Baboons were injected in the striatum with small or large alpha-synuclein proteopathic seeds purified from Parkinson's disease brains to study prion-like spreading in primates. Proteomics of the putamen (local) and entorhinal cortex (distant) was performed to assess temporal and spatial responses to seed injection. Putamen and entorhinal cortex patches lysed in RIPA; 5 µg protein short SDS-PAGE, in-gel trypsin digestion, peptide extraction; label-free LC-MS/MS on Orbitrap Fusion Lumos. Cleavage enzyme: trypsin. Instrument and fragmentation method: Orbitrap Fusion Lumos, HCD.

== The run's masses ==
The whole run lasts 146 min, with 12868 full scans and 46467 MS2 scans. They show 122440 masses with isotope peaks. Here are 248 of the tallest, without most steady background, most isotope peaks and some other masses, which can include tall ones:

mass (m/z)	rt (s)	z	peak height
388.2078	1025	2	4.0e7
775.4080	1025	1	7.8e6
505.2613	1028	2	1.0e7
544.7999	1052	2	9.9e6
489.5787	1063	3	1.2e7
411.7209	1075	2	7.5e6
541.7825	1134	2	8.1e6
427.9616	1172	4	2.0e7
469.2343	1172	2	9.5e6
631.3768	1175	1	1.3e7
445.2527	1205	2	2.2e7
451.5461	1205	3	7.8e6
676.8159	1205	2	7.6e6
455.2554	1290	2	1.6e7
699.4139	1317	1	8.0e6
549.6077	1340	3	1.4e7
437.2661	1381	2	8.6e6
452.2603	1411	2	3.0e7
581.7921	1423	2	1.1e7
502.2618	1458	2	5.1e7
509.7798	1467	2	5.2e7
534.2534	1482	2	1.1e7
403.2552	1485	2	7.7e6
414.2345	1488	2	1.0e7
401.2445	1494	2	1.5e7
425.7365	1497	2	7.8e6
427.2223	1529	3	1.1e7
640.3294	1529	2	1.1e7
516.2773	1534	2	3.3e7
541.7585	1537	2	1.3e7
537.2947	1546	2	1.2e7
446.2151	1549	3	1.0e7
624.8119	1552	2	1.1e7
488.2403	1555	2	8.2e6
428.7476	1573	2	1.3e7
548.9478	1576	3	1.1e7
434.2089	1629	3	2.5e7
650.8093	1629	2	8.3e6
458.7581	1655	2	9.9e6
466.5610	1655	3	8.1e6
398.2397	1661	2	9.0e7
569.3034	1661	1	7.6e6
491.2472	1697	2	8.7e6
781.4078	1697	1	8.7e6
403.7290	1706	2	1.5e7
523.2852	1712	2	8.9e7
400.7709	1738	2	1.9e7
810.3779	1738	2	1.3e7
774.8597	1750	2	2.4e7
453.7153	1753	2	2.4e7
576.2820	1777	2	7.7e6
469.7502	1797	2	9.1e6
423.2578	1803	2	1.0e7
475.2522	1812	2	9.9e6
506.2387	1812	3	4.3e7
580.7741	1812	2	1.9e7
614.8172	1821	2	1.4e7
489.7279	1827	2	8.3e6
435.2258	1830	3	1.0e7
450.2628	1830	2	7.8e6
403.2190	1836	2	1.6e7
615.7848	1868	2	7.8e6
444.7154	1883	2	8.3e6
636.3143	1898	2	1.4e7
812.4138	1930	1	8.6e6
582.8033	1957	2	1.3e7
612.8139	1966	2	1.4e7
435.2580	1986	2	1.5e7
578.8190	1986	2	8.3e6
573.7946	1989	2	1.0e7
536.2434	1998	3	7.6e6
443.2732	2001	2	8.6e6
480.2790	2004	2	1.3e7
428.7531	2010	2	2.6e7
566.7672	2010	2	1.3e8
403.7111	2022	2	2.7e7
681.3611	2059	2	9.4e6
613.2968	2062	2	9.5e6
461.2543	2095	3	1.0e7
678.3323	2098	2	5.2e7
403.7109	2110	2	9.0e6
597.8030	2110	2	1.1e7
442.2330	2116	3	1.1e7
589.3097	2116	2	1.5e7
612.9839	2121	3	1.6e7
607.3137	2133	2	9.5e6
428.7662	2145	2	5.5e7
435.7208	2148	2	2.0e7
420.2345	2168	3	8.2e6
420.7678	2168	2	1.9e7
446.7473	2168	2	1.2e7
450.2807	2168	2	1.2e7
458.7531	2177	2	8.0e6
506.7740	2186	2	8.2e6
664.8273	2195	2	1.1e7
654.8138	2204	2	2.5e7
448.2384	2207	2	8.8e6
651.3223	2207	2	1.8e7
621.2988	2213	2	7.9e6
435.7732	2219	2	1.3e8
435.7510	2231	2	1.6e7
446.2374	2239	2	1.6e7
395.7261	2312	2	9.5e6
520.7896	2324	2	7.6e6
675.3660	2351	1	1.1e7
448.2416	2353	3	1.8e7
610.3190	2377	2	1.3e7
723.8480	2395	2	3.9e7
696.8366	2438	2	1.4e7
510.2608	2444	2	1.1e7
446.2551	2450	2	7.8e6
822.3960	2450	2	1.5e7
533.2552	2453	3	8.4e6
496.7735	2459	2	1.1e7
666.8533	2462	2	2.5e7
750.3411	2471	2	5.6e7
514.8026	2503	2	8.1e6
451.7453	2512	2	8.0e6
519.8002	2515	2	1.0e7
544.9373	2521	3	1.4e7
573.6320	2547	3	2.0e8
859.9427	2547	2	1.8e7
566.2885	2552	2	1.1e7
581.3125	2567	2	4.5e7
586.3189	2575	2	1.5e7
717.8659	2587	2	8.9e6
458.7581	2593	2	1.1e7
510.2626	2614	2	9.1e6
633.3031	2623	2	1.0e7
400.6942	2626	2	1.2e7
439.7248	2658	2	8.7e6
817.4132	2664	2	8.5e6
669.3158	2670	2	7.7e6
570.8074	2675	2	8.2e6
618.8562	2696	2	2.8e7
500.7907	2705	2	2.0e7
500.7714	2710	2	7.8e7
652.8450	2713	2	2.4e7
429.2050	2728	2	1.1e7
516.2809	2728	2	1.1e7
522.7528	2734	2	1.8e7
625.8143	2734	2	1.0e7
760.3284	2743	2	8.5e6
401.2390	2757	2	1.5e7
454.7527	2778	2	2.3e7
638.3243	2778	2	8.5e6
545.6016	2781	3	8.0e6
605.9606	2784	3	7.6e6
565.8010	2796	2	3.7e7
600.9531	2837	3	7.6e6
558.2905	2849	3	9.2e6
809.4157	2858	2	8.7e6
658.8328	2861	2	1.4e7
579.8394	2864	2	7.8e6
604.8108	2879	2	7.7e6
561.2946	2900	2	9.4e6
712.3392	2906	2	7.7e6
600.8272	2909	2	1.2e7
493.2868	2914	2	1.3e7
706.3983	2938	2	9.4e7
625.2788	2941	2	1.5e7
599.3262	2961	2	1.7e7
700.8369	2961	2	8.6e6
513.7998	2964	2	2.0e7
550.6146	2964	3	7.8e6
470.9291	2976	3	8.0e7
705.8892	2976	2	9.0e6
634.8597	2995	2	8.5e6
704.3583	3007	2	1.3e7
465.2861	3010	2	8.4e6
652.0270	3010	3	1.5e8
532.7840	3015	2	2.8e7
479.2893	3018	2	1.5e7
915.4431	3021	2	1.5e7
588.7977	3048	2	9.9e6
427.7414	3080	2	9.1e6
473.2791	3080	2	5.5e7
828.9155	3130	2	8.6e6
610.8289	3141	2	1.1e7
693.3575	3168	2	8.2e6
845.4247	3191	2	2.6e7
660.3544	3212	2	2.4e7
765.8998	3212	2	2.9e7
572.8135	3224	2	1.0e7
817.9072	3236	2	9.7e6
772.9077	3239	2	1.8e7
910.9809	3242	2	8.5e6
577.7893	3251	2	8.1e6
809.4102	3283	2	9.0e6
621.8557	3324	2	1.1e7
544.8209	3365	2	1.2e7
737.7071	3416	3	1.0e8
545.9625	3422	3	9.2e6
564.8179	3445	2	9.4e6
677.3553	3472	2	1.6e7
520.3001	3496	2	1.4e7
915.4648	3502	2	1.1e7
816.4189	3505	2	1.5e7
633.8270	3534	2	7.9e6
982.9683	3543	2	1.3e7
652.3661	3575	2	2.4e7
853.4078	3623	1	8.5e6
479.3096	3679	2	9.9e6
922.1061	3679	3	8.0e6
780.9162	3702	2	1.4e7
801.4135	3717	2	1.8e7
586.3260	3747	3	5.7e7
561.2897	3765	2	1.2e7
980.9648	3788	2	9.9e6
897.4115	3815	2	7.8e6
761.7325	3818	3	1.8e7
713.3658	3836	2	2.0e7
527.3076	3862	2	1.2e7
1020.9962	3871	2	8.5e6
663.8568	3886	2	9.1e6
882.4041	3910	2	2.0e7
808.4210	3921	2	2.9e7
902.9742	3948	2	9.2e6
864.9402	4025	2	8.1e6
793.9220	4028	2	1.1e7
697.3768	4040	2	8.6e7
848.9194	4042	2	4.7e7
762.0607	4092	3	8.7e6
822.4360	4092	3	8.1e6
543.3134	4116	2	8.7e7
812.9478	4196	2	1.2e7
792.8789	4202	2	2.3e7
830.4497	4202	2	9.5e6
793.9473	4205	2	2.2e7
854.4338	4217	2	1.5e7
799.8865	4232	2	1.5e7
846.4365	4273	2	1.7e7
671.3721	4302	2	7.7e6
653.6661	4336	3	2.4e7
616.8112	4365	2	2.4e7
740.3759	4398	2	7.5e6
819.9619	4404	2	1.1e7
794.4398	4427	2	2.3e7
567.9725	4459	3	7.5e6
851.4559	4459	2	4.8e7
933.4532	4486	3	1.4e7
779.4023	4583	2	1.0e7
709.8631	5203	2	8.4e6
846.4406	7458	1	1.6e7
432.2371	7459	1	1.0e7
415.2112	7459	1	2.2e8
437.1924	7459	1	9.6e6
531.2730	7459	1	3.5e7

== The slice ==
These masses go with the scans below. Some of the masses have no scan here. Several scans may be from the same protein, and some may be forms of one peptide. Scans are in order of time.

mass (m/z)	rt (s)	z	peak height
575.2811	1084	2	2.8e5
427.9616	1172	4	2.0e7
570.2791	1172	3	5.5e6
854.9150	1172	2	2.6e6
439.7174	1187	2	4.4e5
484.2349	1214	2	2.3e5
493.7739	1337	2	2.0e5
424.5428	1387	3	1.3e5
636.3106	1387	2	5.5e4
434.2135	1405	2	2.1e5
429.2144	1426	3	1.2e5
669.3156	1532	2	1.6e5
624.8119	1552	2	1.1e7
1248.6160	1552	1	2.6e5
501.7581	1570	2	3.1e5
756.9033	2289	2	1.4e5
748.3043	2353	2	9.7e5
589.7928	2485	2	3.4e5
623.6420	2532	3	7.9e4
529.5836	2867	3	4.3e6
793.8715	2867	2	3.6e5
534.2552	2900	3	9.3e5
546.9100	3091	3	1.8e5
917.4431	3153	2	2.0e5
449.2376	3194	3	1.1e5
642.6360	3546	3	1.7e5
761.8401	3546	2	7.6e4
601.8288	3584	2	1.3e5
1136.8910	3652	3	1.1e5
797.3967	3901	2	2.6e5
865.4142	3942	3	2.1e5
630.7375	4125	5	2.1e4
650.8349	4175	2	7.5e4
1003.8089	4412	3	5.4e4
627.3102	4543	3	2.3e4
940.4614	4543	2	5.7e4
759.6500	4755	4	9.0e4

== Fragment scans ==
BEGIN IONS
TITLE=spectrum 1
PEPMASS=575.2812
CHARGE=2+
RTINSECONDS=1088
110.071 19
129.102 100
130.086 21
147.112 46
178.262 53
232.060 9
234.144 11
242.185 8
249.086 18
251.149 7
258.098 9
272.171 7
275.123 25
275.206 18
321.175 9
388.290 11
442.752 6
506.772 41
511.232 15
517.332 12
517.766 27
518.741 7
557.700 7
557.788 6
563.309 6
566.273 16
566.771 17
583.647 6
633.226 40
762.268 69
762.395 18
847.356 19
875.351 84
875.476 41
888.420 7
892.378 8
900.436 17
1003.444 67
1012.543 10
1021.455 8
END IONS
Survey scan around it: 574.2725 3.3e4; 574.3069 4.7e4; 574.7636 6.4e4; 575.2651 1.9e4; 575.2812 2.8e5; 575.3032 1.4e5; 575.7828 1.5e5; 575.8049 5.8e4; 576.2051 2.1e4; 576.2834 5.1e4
Candidate: DRDMDELKK (99%)
Protein: Sodium/potassium-transporting ATPase subunit alpha (ATP1A1, A0A2I3LI24, Papio anubis)
Annotated peaks: 129.102 y1-H2O, 130.086 y1-NH3, 147.112 y1, 242.185 internal LK, 275.206 y2, 388.290 y3, 517.332 y4, 517.766 y8++, 566.273 precursor-H2O++, 566.771 precursor-NH3++, 633.226 b5, 762.268 b6, 847.356 a7, 875.351 b7, 1003.444 b8
Likely also present: HHLEALQSSK/2 at m/z 575.30, with 234.144 y2, 275.123 b2, 321.175 y3, 762.395 y7, 875.476 y8, 1012.543 y9

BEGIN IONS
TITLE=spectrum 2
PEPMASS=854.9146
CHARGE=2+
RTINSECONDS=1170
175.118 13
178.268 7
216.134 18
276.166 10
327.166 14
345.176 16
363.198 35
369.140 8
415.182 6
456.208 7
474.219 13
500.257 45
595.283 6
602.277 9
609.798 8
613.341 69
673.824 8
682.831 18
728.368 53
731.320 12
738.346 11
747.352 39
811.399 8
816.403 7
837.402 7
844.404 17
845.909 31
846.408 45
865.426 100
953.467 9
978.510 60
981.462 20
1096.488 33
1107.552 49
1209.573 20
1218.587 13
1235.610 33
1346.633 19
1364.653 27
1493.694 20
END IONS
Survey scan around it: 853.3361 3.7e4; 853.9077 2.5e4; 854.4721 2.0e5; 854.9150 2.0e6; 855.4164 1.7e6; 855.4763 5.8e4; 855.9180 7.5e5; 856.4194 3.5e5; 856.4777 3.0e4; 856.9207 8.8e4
Candidate: SKEEQELHDIHSTR (99%)
Protein: Neuronal membrane glycoprotein M6-a (GPM6A, A0A8I5MVU4, Papio anubis)
Annotated peaks: 175.118 y1, 216.134 b2, 276.166 y2, 327.166 b3-H2O, 345.176 b3, 363.198 y3, 456.208 b4-H2O, 474.219 b4, 500.257 y4, 602.277 b5, 609.798 y10-NH3++, 613.341 y5, 673.824 b11++, 682.831 y11++, 728.368 y6, 731.320 b6, 738.346 y12-H2O++, 747.352 y12++, 811.399 y13++, 816.403 a7, 844.404 b7, 845.909 precursor-H2O++, 846.408 precursor-NH3++, 865.426 y7, 953.467 a8, 978.510 y8, 981.462 b8, 1096.488 b9, 1107.552 y9, 1209.573 b10, 1218.587 y10-NH3, 1235.610 y10, 1346.633 b11, 1364.653 y11, 1493.694 y12

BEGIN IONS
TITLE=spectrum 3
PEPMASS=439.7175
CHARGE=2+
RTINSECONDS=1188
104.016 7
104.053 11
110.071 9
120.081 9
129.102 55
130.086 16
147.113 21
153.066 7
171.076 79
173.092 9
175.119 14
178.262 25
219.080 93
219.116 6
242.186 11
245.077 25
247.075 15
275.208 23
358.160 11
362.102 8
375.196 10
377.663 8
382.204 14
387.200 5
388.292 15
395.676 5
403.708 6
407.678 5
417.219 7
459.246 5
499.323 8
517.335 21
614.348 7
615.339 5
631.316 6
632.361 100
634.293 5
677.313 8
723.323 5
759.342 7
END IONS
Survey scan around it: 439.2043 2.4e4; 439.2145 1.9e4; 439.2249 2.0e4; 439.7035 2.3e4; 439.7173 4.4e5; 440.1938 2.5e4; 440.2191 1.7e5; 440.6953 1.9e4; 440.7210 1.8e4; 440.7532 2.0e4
Relative to scan 1, this peptide measures about 271.13 Da lighter. Recurring here: that scan's y1, y2, y3 and y4. Shifted by that mass, divided by the ion's charge: scan 1's b5 to 362.102 (b3 here), y8++ to 382.204 (y6++ here).
Candidate: DMDELKK (99%)
Protein: Sodium/potassium-transporting ATPase subunit alpha (ATP1A1, A0A2I3LI24, Papio anubis)
Annotated peaks: 104.053 M immonium, 129.102 y1-H2O, 130.086 y1-NH3, 147.113 y1, 219.080 a2, 242.186 internal LK, 245.077 internal DE, 247.075 b2, 275.208 y2, 358.160 internal DEL, 362.102 b3, 382.204 y6++, 388.292 y3, 499.323 y4-H2O, 517.335 y4, 614.348 y5-H2O, 615.339 y5-NH3, 632.361 y5

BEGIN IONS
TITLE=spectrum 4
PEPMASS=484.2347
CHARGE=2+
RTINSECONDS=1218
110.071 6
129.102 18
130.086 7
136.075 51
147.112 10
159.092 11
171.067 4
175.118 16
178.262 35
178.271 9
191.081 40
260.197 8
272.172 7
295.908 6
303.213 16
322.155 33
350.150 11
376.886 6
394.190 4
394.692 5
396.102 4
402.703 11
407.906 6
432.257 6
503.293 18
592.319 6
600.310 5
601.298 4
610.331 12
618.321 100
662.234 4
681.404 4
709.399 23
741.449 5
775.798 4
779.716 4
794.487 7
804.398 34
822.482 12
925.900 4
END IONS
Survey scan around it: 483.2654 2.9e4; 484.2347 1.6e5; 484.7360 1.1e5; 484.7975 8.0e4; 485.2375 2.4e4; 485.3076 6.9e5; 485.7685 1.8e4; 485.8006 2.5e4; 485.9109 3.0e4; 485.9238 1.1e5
Candidate: YWDAEKR (99%)
Protein: Aspartate aminotransferase (GOT1, A0A096P648, Papio anubis)
Annotated peaks: 136.075 Y immonium, 159.092 W immonium, 175.118 y1, 303.213 y2, 322.155 a2, 350.150 b2, 394.190 y6-NH3++, 402.703 y6++, 432.257 y3, 503.293 y4, 600.310 y5-H2O, 601.298 y5-NH3, 618.321 y5, 804.398 y6

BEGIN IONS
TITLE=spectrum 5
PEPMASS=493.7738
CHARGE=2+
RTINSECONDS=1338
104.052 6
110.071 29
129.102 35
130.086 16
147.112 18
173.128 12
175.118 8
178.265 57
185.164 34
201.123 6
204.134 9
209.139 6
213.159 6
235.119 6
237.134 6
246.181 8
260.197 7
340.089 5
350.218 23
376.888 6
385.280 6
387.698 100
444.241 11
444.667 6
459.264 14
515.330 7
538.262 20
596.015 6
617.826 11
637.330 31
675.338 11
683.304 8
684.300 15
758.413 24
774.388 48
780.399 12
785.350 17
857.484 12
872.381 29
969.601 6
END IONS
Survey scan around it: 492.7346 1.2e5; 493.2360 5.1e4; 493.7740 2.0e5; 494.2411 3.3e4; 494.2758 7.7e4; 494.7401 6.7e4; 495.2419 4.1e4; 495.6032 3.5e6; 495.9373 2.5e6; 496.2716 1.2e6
Candidate: VIHVNGYGK (99%)
Protein: Dihydrolipoyl dehydrogenase (DLD, A0A096NF79, Papio anubis)
Annotated peaks: 110.071 H immonium, 129.102 y1-H2O, 130.086 y1-NH3, 147.112 y1, 185.164 a2, 204.134 y2, 209.139 internal HV-CO, 213.159 b2, 237.134 internal HV, 350.218 b3, 387.698 y7++, 444.241 y8++, 538.262 y5, 637.330 y6, 774.388 y7

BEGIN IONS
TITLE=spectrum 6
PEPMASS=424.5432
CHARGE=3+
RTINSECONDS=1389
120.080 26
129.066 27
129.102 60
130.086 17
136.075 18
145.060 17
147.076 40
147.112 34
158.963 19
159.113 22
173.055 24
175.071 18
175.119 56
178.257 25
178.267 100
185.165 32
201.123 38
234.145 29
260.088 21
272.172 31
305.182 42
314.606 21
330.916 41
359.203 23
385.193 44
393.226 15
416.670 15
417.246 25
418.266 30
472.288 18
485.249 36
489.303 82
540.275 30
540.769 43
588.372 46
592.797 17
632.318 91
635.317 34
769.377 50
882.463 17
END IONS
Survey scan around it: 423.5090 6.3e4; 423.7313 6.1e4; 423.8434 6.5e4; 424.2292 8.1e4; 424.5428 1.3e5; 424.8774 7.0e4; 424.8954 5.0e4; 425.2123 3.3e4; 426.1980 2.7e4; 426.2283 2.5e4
Candidate: SSQSLHC[+57.0215]LSPR (99%)
Protein: Copine-6 (CPNE6, A0A2I3MXI4, Papio anubis)
Annotated peaks: 147.076 a2, 175.071 b2, 175.119 y1, 272.172 y2, 359.203 y3, 385.193 y6++, 472.288 y4, 485.249 y8++, 540.275 y9-H2O++, 540.769 y9-NH3++, 592.797 y10++, 632.318 y5, 769.377 y6, 882.463 y7

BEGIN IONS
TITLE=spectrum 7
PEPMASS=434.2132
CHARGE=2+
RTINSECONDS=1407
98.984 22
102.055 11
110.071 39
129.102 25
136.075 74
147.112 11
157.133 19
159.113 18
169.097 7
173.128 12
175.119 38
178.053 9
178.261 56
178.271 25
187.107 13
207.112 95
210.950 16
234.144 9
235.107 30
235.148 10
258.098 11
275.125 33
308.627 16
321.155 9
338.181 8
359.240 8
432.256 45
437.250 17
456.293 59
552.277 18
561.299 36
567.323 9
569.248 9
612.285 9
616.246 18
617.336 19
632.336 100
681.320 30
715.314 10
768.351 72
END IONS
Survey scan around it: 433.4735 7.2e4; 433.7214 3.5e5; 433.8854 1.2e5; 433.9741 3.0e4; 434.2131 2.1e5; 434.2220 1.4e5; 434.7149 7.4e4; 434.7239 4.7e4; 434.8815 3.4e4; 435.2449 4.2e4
Candidate: VSEDVYR (99%)
Protein: Carnitine O-acetyltransferase (CRAT, A0A096P0H9, Papio anubis)
Annotated peaks: 102.055 E immonium, 136.075 Y immonium, 159.113 a2, 169.097 b2-H2O, 175.119 y1, 187.107 b2, 321.155 y2-NH3, 338.181 y2, 437.250 y3, 552.277 y4, 681.320 y5, 768.351 y6

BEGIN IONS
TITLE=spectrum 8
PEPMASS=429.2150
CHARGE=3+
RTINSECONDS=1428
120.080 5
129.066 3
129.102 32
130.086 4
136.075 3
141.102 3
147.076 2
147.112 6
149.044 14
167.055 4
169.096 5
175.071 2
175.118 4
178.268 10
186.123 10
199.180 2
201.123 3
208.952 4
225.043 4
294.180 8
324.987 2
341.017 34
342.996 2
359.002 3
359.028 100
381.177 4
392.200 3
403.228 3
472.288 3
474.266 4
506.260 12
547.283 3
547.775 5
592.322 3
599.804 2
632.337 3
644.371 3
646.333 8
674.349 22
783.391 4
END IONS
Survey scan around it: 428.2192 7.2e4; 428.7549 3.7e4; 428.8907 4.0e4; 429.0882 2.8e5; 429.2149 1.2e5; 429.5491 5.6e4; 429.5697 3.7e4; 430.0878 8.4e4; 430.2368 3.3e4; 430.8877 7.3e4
Candidate: SSQSLHC[+71.0371]LSPR (40%)
Protein: Copine-6 (CPNE6, A0A2I3MXI4, Papio anubis), if the peptide is right
Annotated peaks: 147.076 a2, 175.071 b2, 175.118 y1, 392.200 y6++, 472.288 y4, 547.283 y9-H2O++, 547.775 y9-NH3++, 599.804 y10++, 646.333 y5, 783.391 y6

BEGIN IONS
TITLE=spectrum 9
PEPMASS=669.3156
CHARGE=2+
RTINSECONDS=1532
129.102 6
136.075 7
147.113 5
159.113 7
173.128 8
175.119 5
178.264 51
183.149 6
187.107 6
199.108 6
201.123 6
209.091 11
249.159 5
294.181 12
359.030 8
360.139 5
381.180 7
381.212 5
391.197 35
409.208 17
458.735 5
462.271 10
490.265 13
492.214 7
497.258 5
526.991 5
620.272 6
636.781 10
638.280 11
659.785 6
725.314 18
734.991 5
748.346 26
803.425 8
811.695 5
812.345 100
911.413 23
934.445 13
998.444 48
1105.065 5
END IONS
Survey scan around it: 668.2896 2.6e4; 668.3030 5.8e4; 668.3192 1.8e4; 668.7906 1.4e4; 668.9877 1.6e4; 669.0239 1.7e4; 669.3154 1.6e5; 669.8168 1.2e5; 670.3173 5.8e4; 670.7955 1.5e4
Candidate: EPISVSSEQM[+15.9949]SK (99%)
Protein: Carbonic anhydrase (CA2, A0A096NDF1, Papio anubis)
Annotated peaks: 129.102 y1-H2O, 147.113 y1, 159.113 internal SV-CO, 173.128 internal IS-CO, 187.107 internal SV, 199.108 a2, 201.123 internal IS, 209.091 b2-H2O, 381.180 y3, 409.208 b4-H2O, 492.214 y4-NH3, 620.272 y5-H2O, 638.280 y5, 725.314 y6, 748.346 y7-CH4SO, 812.345 y7, 911.413 y8, 934.445 y9-CH4SO, 998.444 y9

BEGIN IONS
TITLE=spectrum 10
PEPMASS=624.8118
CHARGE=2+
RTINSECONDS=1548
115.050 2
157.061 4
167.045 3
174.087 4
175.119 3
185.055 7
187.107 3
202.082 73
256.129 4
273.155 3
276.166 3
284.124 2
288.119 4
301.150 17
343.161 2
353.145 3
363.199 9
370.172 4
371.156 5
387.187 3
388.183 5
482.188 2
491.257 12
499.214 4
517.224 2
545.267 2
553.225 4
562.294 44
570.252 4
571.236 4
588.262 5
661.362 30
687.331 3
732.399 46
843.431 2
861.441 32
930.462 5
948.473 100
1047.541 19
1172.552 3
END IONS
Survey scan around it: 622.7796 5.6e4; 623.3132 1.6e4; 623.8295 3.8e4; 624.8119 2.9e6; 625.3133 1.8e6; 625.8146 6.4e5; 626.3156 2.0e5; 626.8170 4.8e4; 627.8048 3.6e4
Candidate: SNVSEAVAQSTR (99%)
Protein: Triosephosphate isomerase (A0A096NGJ9, Papio anubis)
Annotated peaks: 174.087 a2, 175.119 y1, 185.055 b2-NH3, 187.107 internal VS, 202.082 b2, 273.155 a3, 276.166 y2, 284.124 b3-NH3, 288.119 internal SEA, 301.150 b3, 363.199 y3, 370.172 b4-H2O, 371.156 b4-NH3, 387.187 internal VSEA, 388.183 b4, 491.257 y4, 499.214 b5-H2O, 517.224 b5, 545.267 y5-NH3, 562.294 y5, 570.252 b6-H2O, 571.236 b6-NH3, 588.262 b6, 661.362 y6, 687.331 b7, 732.399 y7, 843.431 y8-H2O, 861.441 y8, 930.462 y9-H2O, 948.473 y9, 1047.541 y10

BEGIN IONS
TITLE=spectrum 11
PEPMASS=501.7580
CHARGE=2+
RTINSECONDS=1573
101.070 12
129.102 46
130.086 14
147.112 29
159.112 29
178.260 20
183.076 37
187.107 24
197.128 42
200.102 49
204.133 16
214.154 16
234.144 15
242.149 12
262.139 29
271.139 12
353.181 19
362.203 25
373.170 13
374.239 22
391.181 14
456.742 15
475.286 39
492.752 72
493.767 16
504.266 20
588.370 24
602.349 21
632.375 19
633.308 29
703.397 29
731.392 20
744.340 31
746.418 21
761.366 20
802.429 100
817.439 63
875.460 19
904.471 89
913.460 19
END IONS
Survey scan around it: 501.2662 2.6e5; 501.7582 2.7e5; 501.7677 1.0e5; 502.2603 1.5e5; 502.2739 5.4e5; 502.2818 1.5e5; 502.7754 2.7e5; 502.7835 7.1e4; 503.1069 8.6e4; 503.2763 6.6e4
Candidate: QLQELEDK (99%)
Protein: Neurofilament light polypeptide (NEFL, A0A096NG79, Papio anubis)
Annotated peaks: 101.070 a1, 129.102 y1-H2O, 130.086 y1-NH3, 147.112 y1, 214.154 a2, 242.149 b2, 262.139 y2, 353.181 b3-NH3, 373.170 y3-H2O, 391.181 y3, 492.752 precursor-H2O++, 504.266 y4, 633.308 y5, 744.340 y6-NH3, 761.366 y6
Likely also present: VSNDIIQSK/2 at m/z 502.27, with 187.107 b2, 234.144 y2, 362.203 y3, 475.286 y4, 588.370 y5, 703.397 y6, 817.439 y7, 904.471 y8

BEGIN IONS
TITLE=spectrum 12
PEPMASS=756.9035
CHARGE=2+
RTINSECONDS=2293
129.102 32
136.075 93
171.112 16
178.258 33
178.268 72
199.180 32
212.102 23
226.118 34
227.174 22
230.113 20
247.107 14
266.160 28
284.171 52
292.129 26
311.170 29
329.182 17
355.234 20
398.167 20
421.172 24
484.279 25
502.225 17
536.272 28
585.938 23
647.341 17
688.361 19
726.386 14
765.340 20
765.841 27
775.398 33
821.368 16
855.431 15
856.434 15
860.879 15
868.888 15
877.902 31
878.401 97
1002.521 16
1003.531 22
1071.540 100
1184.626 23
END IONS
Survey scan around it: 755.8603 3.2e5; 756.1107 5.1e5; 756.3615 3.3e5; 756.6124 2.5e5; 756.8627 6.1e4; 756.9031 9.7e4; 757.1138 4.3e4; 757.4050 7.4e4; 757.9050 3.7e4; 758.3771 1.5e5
Candidate: GATVLPANTPGSVGSGK (90%)
Protein: Oxysterol-binding protein (OSBP, A0A096NE56, Papio anubis)
Annotated peaks: 129.102 y1-H2O, 212.102 b3-H2O, 230.113 b3, 311.170 b4-H2O, 329.182 b4, 536.272 y12++, 688.361 y8, 1071.540 y12, 1184.626 y13

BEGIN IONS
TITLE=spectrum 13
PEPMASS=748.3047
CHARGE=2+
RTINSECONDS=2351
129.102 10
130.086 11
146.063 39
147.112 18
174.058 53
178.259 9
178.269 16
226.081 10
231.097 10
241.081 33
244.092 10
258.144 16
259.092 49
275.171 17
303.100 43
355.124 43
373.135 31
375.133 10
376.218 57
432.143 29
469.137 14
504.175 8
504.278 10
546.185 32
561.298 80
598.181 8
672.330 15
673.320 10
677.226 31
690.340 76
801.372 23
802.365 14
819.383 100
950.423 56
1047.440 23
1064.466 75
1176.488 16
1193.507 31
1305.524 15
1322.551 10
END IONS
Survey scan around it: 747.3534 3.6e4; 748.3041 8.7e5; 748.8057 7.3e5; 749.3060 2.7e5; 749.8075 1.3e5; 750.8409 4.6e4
Candidate: [+42.0106]-MEENMEEGQTQK (99%)
Protein: Neuronal membrane glycoprotein M6-a (GPM6A, A0A8I5MVU4, Papio anubis)
Annotated peaks: 129.102 y1-H2O, 130.086 y1-NH3, 146.063 a1, 147.112 y1, 174.058 b1, 226.081 internal EN-H2O, 231.097 internal EE-CO, 241.081 internal EE-H2O, 244.092 internal EN, 258.144 y2-NH3, 259.092 internal EE, 275.171 y2, 303.100 b2, 355.124 internal EEN-H2O, 373.135 internal EEN, 375.133 internal ENM, 376.218 y3, 432.143 b3, 504.175 internal EENM, 504.278 y4, 546.185 b4, 561.298 y5, 672.330 y6-H2O, 673.320 y6-NH3, 677.226 b5, 690.340 y6, 801.372 y7-H2O, 819.383 y7, 950.423 y8, 1047.440 y9-NH3, 1064.466 y9, 1176.488 y10-NH3, 1193.507 y10, 1305.524 y11-NH3, 1322.551 y11

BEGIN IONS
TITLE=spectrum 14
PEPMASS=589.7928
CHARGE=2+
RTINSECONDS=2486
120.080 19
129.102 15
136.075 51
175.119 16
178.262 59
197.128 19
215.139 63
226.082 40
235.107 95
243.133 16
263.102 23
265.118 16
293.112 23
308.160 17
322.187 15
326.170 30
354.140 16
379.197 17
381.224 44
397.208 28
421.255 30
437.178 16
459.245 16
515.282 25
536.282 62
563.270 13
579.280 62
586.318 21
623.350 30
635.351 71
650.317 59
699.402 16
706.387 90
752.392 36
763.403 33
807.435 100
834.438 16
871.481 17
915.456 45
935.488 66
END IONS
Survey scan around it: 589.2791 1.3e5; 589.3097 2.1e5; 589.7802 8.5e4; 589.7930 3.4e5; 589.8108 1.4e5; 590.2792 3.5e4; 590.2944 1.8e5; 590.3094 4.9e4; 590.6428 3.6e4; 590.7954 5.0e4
Candidate: ENQTAVDVFR (99%)
Protein: GTP-binding protein Rheb (RHEB, A0A8I5QZ74, Papio anubis)
Annotated peaks: 120.080 F immonium, 175.119 y1, 226.082 b2-H2O, 322.187 y2, 354.140 b3-H2O, 421.255 y3, 459.245 y8-H2O++, 536.282 y4, 635.351 y5, 706.387 y6, 807.435 y7, 935.488 y8
Likely also present: DFYELEPHK/2 at m/z 589.28, with 263.102 b2, 381.224 y3, 623.350 y5, 752.392 y6, 915.456 y7

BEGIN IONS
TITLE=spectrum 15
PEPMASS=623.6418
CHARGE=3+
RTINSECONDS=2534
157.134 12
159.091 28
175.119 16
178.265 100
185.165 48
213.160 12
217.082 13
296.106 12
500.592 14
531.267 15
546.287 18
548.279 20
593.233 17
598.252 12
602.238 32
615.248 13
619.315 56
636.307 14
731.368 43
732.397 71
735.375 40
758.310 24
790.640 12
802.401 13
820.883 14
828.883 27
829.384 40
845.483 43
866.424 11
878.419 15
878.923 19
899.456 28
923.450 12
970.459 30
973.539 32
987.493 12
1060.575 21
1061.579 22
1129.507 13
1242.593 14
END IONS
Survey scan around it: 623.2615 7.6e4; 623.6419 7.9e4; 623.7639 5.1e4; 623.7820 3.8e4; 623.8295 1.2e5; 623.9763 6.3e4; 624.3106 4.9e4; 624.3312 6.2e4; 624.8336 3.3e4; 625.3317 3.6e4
Candidate: IVYGH[+57.0215]LDDPAGQEIER (70%)
Protein: Aconitate hydratase, mitochondrial (ACO2, A0A096NKA9, Papio anubis), if the peptide is right
Annotated peaks: 175.119 y1, 185.165 a2, 213.160 b2, 546.287 y4, 731.368 y6, 802.401 y7, 828.883 y14++, 829.384 y14++ iso1, 878.419 y15++, 878.923 y15++ iso1, 899.456 y8, 970.459 b8, 1129.507 y10, 1242.593 y11

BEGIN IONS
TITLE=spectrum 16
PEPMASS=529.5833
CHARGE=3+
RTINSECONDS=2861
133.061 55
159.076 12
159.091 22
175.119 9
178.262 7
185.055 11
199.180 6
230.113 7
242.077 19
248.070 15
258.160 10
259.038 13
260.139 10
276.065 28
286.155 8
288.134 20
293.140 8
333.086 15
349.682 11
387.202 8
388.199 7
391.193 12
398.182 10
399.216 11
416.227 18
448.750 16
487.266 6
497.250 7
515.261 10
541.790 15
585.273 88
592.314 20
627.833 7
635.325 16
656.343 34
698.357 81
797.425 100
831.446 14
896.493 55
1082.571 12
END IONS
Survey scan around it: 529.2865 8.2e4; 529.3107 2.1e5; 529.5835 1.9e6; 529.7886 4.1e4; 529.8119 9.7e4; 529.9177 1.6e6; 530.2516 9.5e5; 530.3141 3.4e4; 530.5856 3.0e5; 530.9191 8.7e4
Candidate: DC[+57.0215]GATWVVLGHSER (99%)
Protein: Triosephosphate isomerase (A0A096NGJ9, Papio anubis)
Annotated peaks: 159.091 W immonium, 175.119 y1, 230.113 internal GAT, 248.070 a2, 258.160 internal WV-CO, 260.139 internal TW-CO, 276.065 b2, 286.155 internal WV, 288.134 internal TW, 293.140 y5++, 333.086 b3, 349.682 y6++, 387.202 internal TWV, 391.193 y3, 399.216 y7++, 448.750 y8++, 541.790 y9++, 585.273 y5, 592.314 y10++, 627.833 y11++, 656.343 y12++, 698.357 y6, 797.425 y7, 896.493 y8, 1082.571 y9

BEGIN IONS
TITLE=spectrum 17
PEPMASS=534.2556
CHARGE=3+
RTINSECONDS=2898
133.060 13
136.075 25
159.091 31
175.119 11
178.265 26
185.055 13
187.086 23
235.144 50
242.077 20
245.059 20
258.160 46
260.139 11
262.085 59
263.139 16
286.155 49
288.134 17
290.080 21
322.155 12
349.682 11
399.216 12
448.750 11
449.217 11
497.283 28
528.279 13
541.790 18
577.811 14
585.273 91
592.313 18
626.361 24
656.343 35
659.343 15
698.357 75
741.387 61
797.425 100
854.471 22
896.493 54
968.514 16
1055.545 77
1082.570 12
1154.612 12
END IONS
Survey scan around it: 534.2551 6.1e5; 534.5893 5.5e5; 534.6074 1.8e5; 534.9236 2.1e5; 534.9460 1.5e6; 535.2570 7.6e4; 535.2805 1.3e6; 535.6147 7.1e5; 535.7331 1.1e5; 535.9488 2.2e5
Candidate: no confident match

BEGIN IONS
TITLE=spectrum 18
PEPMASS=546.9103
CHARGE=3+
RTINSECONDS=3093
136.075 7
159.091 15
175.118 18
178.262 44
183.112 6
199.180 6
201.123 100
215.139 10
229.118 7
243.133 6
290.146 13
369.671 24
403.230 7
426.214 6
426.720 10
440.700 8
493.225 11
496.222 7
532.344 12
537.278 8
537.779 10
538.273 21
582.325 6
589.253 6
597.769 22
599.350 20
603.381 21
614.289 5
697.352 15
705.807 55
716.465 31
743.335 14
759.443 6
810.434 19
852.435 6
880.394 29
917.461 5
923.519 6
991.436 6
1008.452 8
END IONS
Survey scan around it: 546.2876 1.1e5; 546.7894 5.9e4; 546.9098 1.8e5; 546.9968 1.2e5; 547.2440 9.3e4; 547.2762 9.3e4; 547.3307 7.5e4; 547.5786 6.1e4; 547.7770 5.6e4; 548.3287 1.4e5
Candidate: DISEWQHEEFYR (99%)
Protein: Heat shock protein 75 kDa, mitochondrial (TRAP1, A0A096NLD3, Papio anubis)
Annotated peaks: 136.075 Y immonium, 159.091 W immonium, 175.118 y1, 201.123 a2, 229.118 b2, 440.700 y6++, 589.253 y8-NH3++, 597.769 y8++, 614.289 y4, 705.807 y10++, 743.335 y5, 880.394 y6, 1008.452 y7

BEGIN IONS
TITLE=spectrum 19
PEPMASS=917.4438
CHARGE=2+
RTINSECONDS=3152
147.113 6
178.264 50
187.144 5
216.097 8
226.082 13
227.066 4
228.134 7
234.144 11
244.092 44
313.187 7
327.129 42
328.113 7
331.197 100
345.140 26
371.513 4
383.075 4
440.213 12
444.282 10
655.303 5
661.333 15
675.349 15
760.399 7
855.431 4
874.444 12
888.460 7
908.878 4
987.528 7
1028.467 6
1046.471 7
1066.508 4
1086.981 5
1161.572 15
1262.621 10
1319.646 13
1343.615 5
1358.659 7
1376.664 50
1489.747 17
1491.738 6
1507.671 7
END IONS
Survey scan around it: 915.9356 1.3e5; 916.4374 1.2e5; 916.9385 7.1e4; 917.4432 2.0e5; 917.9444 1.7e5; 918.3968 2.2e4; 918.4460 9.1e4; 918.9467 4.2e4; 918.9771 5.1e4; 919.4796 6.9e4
Candidate: NETLGGTC[+71.0371]LNVGC[+57.0215]IPSK (90%)
Protein: Dihydrolipoyl dehydrogenase (DLD, A0A096NF79, Papio anubis)
Annotated peaks: 147.113 y1, 216.097 a2, 226.082 b2-H2O, 227.066 b2-NH3, 228.134 internal LN, 234.144 y2, 244.092 b2, 313.187 y3-H2O, 327.129 b3-H2O, 328.113 b3-NH3, 331.197 y3, 345.140 b3, 440.213 b4-H2O, 444.282 y4, 655.303 b7-H2O, 661.333 y6, 760.399 y7, 874.444 y8, 987.528 y9, 1161.572 y10, 1262.621 y11, 1319.646 y12, 1358.659 y13-H2O, 1376.664 y13, 1489.747 y14

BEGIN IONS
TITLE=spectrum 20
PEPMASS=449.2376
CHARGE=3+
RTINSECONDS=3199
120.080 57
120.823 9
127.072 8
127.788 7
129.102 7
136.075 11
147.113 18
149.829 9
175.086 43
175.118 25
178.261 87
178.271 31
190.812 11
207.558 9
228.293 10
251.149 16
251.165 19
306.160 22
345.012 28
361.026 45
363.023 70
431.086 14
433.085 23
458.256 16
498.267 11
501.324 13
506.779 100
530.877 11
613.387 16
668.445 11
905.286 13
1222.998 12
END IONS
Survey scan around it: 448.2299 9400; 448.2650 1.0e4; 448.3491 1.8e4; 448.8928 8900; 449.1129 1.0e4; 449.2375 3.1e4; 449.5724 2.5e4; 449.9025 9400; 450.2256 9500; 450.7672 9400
Candidate: FWPAIDDGLRR (80%)
Protein: 5'-3' exonuclease PLD3 (PLD3, A0A0A0MUV5, Papio anubis), if the peptide is right
Annotated peaks: 120.080 F immonium, 175.118 y1, 251.165 y4++, 306.160 a2, 458.256 y8++, 498.267 y9-NH3++, 501.324 y4, 506.779 y9++

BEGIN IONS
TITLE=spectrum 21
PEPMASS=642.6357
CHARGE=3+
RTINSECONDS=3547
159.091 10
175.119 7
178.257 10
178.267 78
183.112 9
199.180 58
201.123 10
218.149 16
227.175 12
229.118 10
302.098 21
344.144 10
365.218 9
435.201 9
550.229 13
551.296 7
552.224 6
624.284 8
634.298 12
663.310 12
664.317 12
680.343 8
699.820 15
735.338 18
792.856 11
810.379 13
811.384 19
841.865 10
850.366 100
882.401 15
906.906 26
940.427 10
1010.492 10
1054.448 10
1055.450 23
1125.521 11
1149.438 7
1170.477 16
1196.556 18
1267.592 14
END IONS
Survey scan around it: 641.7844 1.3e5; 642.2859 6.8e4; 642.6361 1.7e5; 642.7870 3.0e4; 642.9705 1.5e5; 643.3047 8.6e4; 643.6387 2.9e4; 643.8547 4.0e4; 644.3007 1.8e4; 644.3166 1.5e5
Candidate: LLDDAMAADKSDEWFAK (99%)
Protein: Glyoxalase domain-containing protein 4 (GLOD4, A0A2I3MNV4, Papio anubis)
Annotated peaks: 159.091 W immonium, 183.112 y3++, 199.180 a2, 201.123 y2-NH3, 218.149 y2, 227.175 b2, 302.098 internal DDA, 365.218 y3, 551.296 y4, 634.298 y11++, 663.310 y5-NH3, 680.343 y5, 699.820 y12++, 735.338 y13++, 792.856 y14++, 850.366 y15++, 882.401 y7, 906.906 y16++, 1010.492 y8, 1125.521 y9, 1196.556 y10, 1267.592 y11
Likely also present: LDDEFLDMER/2 at m/z 641.78, with 175.119 y1, 229.118 b2, 344.144 b3, 435.201 y3, 550.229 y4, 810.379 y6, 1054.448 y8

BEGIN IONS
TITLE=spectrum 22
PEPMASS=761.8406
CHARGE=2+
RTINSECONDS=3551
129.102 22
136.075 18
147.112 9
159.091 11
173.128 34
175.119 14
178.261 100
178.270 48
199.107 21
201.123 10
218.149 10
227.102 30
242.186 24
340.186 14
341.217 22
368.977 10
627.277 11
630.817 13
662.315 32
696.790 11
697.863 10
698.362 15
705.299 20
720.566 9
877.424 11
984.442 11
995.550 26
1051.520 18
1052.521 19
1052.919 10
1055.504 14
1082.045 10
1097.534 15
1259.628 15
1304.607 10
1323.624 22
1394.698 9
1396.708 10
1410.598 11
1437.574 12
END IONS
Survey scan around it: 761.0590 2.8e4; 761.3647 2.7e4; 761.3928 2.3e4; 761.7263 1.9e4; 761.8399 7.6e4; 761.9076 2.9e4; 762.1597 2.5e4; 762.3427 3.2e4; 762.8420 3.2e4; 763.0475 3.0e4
Candidate: no reliable match

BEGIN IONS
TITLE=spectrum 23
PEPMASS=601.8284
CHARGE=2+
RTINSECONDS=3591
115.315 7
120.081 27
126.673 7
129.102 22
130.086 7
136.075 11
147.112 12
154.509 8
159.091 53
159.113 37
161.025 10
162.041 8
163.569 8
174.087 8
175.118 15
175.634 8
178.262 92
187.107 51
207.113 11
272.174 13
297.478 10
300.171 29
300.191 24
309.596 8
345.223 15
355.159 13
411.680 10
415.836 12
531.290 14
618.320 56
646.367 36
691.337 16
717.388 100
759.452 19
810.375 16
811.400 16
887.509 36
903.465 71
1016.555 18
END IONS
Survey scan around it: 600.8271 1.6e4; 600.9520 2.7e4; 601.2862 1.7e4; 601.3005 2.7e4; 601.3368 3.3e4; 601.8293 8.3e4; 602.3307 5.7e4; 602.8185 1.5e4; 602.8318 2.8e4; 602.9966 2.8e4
Candidate: SVLWVSADGLR (99%)
Protein: Numb-like protein (NUMBL, A0A8I5NDS0, Papio anubis)
Annotated peaks: 159.091 W immonium, 159.113 a2, 175.118 y1, 187.107 b2, 272.174 internal LW-CO, 300.171 internal LW, 300.191 b3, 345.223 y3, 531.290 y5, 618.320 y6, 717.388 y7, 903.465 y8, 1016.555 y9

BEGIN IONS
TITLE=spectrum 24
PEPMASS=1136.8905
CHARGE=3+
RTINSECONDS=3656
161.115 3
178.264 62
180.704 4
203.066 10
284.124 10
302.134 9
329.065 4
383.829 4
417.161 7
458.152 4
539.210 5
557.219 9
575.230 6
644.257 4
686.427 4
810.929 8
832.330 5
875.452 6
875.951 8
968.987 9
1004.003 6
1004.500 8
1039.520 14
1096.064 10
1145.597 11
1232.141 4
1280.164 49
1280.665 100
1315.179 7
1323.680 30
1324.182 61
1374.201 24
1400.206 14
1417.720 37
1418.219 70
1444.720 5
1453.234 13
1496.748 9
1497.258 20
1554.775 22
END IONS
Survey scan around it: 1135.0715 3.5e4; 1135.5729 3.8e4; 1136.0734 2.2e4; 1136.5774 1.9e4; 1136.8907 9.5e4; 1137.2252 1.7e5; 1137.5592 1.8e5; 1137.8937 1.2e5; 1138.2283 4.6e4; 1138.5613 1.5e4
Candidate: DSVDSASTSPTAVLAAGEEVGAGGGPGGGRPGTGTPLR (90%)
Protein: Tumor protein p63 regulated 1 like (TPRG1L, A0A096N5L4, Papio anubis)
Annotated peaks: 203.066 b2, 284.124 b3-H2O, 302.134 b3, 417.161 b4, 557.219 b6-H2O, 575.230 b6, 644.257 b7-H2O, 810.929 y19++, 832.330 b9-H2O, 875.452 y20++, 875.951 y20++ iso1, 1004.003 y23++, 1004.500 y23++ iso1, 1039.520 y24++, 1096.064 y25++, 1145.597 y26++, 1280.164 y29++, 1280.665 y29++ iso1, 1315.179 y30-NH3++, 1323.680 y30++, 1324.182 y30++ iso1, 1374.201 y31++, 1417.720 y32++, 1418.219 y32++ iso1, 1444.720 y33-NH3++, 1453.234 y33++, 1496.748 y34++, 1497.258 y34++ iso1

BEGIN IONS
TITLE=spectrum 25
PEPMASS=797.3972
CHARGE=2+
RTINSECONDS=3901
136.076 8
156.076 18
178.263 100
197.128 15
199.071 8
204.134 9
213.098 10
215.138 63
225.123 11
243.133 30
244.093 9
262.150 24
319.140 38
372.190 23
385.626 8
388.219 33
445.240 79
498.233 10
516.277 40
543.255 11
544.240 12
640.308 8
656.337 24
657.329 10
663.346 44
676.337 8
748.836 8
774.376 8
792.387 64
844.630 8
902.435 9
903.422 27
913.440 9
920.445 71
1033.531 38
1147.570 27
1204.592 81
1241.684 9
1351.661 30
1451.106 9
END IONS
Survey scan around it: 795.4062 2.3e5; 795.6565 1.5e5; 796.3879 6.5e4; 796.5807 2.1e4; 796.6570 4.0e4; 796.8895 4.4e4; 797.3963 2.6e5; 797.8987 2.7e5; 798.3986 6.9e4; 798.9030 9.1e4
Candidate: ELFGNLQEFAGPSGK (99%)
Protein: Thiol methyltransferase 1A (TMT1A, A0A096MQ06, Papio anubis)
Annotated peaks: 204.134 y2, 215.138 a2, 225.123 b2-H2O, 243.133 b2, 319.140 internal FGN, 372.190 b3-H2O, 388.219 y4, 445.240 y5, 516.277 y6, 543.255 b5-H2O, 544.240 b5-NH3, 656.337 b6-H2O, 657.329 b6-NH3, 663.346 y7, 676.337 y13++, 774.376 y8-H2O, 792.387 y8, 902.435 y9-H2O, 903.422 y9-NH3, 913.440 b8-H2O, 920.445 y9, 1033.531 y10, 1147.570 y11, 1204.592 y12, 1351.661 y13

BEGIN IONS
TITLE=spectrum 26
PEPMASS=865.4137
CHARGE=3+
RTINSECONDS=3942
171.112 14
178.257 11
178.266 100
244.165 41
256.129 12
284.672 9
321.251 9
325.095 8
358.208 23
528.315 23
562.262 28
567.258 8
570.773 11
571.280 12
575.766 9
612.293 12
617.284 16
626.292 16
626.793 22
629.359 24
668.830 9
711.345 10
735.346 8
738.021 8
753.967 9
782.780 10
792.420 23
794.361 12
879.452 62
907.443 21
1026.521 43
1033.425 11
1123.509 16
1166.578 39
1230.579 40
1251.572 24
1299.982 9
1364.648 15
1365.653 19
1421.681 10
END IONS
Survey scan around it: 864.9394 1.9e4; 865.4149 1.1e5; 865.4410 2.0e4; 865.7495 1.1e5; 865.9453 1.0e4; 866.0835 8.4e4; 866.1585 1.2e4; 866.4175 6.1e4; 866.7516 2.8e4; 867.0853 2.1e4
Candidate: TPGTWNHITDQIGM[+15.9949]FSYTGLNPK (99%)
Protein: Aspartate aminotransferase (GOT1, A0A096P648, Papio anubis)
Annotated peaks: 171.112 a2, 244.165 y2, 256.129 b3, 358.208 y3, 528.315 y5, 562.262 b10++, 617.284 b11-H2O++, 626.292 b11++, 626.793 b11++ iso1, 629.359 y6, 711.345 b13++, 792.420 y7, 794.361 b7, 879.452 y8, 907.443 b8, 1026.521 y9, 1123.509 b10, 1166.578 y11-CH4SO, 1230.579 y11, 1251.572 b11, 1364.648 b12, 1365.653 b12 iso1, 1421.681 b13

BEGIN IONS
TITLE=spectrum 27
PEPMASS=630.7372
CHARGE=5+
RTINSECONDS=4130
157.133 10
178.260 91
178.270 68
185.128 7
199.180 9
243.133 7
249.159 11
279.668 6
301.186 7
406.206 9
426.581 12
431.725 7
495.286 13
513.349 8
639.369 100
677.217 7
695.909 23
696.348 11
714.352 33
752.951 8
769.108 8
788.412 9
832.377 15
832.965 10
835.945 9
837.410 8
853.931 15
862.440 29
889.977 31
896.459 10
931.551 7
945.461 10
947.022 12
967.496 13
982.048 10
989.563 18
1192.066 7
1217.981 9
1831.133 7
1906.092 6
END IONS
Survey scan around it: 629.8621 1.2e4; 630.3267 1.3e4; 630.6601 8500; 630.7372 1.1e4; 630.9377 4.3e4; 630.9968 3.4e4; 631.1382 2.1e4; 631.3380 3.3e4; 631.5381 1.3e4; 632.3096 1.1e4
Candidate: KDGNASGTTLLEALDC[+57.0215]ILPPTRPTDKPLR (90%)
Protein: Elongation factor 1-alpha (EEF1A1, A9X189, Papio anubis)
Annotated peaks: 426.581 y11+++, 513.349 y4, 639.369 y11++, 695.909 y12++, 832.377 b9, 889.977 y15++, 945.461 b10, 982.048 y17++

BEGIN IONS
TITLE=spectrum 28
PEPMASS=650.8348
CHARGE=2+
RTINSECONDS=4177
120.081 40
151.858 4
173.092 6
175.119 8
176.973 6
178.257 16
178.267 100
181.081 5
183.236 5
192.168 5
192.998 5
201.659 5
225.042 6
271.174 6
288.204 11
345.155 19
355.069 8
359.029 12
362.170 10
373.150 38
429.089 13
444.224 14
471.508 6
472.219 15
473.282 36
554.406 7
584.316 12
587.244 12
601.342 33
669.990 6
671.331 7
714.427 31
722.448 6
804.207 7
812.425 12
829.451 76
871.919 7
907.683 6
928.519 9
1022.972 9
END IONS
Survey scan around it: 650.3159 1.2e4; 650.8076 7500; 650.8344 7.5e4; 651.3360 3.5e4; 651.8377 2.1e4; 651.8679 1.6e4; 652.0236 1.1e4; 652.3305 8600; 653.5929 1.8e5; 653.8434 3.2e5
Candidate: [-17.0265]-QNFVDLQGQLR (99%)
Protein: Carnitine O-acetyltransferase (CRAT, A0A096P0H9, Papio anubis)
Annotated peaks: 120.081 F immonium, 175.119 y1, 271.174 y2-NH3, 288.204 y2, 345.155 a3, 362.170 internal FVD, 373.150 b3, 444.224 a4, 472.219 b4, 473.282 y4, 584.316 y5-NH3, 587.244 b5, 601.342 y5, 714.427 y6, 812.425 y7-NH3, 829.451 y7, 928.519 y8

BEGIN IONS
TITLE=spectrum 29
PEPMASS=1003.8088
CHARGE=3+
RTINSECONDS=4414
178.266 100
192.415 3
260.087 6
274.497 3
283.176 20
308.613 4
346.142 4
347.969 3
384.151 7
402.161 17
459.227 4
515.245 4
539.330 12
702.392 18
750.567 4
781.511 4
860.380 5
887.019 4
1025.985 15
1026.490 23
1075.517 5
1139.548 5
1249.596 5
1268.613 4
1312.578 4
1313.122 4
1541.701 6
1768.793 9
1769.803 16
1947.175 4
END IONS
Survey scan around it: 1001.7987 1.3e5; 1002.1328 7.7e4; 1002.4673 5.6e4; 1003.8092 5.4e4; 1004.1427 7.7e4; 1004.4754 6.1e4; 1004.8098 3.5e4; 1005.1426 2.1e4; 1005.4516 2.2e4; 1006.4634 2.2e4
Candidate: SGDAAIVDMVPGKPMC[+57.0215]VESFSD[+14.0157]YPPLGR (20%); alternatively SGDAAIVDMVPGKPMC[+57.0215]VE[+14.0157]SFSDYPPLGR (15%)
Protein: Elongation factor 1-alpha (EEF1A1, A9X189, Papio anubis), if the peptide is right
Annotated peaks, assuming the first: 260.087 b3, 283.176 internal PGK, 346.142 internal VDM, 384.151 b5-H2O, 402.161 b5, 459.227 internal IVDM, 515.245 b6, 539.330 y5, 702.392 y6, 860.380 b9, 1025.985 y18++, 1026.490 y18++ iso1, 1075.517 y19++, 1768.793 y15, 1769.803 y15 iso1

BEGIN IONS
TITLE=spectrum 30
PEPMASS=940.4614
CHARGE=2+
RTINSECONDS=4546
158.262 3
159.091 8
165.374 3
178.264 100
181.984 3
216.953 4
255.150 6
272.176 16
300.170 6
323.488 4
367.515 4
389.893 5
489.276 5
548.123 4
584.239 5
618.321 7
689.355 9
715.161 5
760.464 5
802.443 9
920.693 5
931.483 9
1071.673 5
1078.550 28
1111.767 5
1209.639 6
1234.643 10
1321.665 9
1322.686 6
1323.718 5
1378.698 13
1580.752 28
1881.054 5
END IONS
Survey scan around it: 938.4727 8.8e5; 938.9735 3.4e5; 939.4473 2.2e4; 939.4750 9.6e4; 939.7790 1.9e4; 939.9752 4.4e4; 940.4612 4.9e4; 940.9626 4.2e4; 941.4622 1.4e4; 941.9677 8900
Candidate: WLSDGSGVFEIAEASGVR (99%)
Protein: Heat shock protein 75 kDa, mitochondrial (TRAP1, A0A096NLD3, Papio anubis)
Annotated peaks: 159.091 W immonium, 272.176 a2, 300.170 b2, 489.276 y5, 618.321 y6, 689.355 y7, 802.443 y8, 931.483 y9, 1078.550 y10, 1234.643 y12, 1321.665 y13, 1378.698 y14, 1580.752 y16

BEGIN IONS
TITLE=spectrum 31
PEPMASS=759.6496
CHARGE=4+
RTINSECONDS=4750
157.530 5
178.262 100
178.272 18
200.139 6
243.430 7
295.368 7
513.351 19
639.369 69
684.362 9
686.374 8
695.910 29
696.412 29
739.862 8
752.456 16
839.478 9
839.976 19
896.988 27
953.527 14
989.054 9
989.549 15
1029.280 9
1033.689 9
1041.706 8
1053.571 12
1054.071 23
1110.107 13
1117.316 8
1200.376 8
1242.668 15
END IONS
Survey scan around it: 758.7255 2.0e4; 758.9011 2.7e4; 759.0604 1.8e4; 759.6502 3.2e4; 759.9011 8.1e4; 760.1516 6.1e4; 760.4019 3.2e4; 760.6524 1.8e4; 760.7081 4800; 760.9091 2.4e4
Candidate: DGNASGTTLLEALDC[+71.0371]ILPPTRPTDKPLR (40%)
Protein: Elongation factor 1-alpha (EEF1A1, A9X189, Papio anubis), if the peptide is right
Annotated peaks: 513.351 y4, 639.369 y11++, 695.910 y12++, 696.412 y12++ iso1, 752.456 y13++, 839.478 y14++, 896.988 y15++, 953.527 y16++, 989.054 y17++, 989.549 y17++ iso1, 1053.571 y18++, 1054.071 y18++ iso1, 1110.107 y19++

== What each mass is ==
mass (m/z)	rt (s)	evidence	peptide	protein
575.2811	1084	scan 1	DRDMDELKK	ATP1A1
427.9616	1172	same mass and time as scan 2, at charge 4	SKEEQELHDIHSTR	GPM6A
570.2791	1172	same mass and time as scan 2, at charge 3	SKEEQELHDIHSTR	GPM6A
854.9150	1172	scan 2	SKEEQELHDIHSTR	GPM6A
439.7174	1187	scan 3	DMDELKK	ATP1A1
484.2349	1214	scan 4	YWDAEKR	GOT1
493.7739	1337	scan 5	VIHVNGYGK	DLD
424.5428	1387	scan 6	SSQSLHC[+57.0215]LSPR	CPNE6
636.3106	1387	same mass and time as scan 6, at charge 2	SSQSLHC[+57.0215]LSPR	CPNE6
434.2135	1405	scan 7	VSEDVYR	CRAT
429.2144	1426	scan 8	SSQSLHC[+71.0371]LSPR (only a guess)	CPNE6, if the peptide is right
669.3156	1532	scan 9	EPISVSSEQM[+15.9949]SK	CA2
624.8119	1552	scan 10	SNVSEAVAQSTR	Triosephosphate isomerase (A0A096NGJ9)
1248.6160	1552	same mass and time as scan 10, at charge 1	SNVSEAVAQSTR	Triosephosphate isomerase (A0A096NGJ9)
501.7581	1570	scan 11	QLQELEDK	NEFL
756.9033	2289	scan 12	GATVLPANTPGSVGSGK	OSBP
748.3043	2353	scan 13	[+42.0106]-MEENMEEGQTQK	GPM6A
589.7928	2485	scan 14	ENQTAVDVFR	RHEB
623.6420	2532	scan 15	IVYGH[+57.0215]LDDPAGQEIER (uncertain)	ACO2, if the peptide is right
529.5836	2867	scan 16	DC[+57.0215]GATWVVLGHSER	Triosephosphate isomerase (A0A096NGJ9)
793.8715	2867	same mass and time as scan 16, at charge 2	DC[+57.0215]GATWVVLGHSER	Triosephosphate isomerase (A0A096NGJ9)
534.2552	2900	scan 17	unassigned	-
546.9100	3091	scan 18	DISEWQHEEFYR	TRAP1
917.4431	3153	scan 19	NETLGGTC[+71.0371]LNVGC[+57.0215]IPSK	DLD
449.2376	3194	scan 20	FWPAIDDGLRR (uncertain)	PLD3, if the peptide is right
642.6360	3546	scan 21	LLDDAMAADKSDEWFAK	GLOD4
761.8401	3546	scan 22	unassigned	-
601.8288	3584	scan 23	SVLWVSADGLR	NUMBL
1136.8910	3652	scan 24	DSVDSASTSPTAVLAAGEEVGAGGGPGGGRPGTGTPLR	TPRG1L
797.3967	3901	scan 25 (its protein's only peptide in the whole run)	ELFGNLQEFAGPSGK	TMT1A (rests on one peptide)
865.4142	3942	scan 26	TPGTWNHITDQIGM[+15.9949]FSYTGLNPK	GOT1
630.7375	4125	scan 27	KDGNASGTTLLEALDC[+57.0215]ILPPTRPTDKPLR	EEF1A1
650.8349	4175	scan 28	[-17.0265]-QNFVDLQGQLR	CRAT
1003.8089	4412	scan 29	SGDAAIVDMVPGKPMC[+57.0215]VESFSD[+14.0157]YPPLGR (only a guess)	EEF1A1, if the peptide is right
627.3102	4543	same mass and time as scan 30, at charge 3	WLSDGSGVFEIAEASGVR	TRAP1
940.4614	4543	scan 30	WLSDGSGVFEIAEASGVR	TRAP1
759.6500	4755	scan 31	DGNASGTTLLEALDC[+71.0371]ILPPTRPTDKPLR (only a guess)	EEF1A1, if the peptide is right

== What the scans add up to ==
- Scans 1 and 3: 2 peptides of Sodium/potassium-transporting ATPase subunit alpha (ATP1A1, A0A2I3LI24, Papio anubis). These scans cover residues 60-68 of its 1054 residues.
- Scans 2 and 13: 2 peptides of Neuronal membrane glycoprotein M6-a (GPM6A, A0A8I5MVU4, Papio anubis). These scans cover residues 1-12 and 256-269 of its 278 residues.
- Scans 4 and 26: 2 peptides of Aspartate aminotransferase (GOT1, A0A096P648, Papio anubis). These scans cover residues 161-167 and 347-369 of its 413 residues.
- Scans 5 and 19: 2 peptides of Dihydrolipoyl dehydrogenase (DLD, A0A096NF79, Papio anubis). These scans cover residues 73-89 and 147-155 of its 509 residues.
- Scans 7 and 28: 2 peptides of Carnitine O-acetyltransferase (CRAT, A0A096P0H9, Papio anubis). These scans cover residues 128-138 and 296-302 of its 627 residues.
- Scans 10 and 16: 2 peptides of Triosephosphate isomerase (A0A096NGJ9, Papio anubis). These scans cover residues 123-136 and 232-243 of its 286 residues.
- Scans 18 and 30: 2 peptides of Heat shock protein 75 kDa, mitochondrial (TRAP1, A0A096NLD3, Papio anubis). These scans cover residues 231-248 and 305-316 of its 704 residues.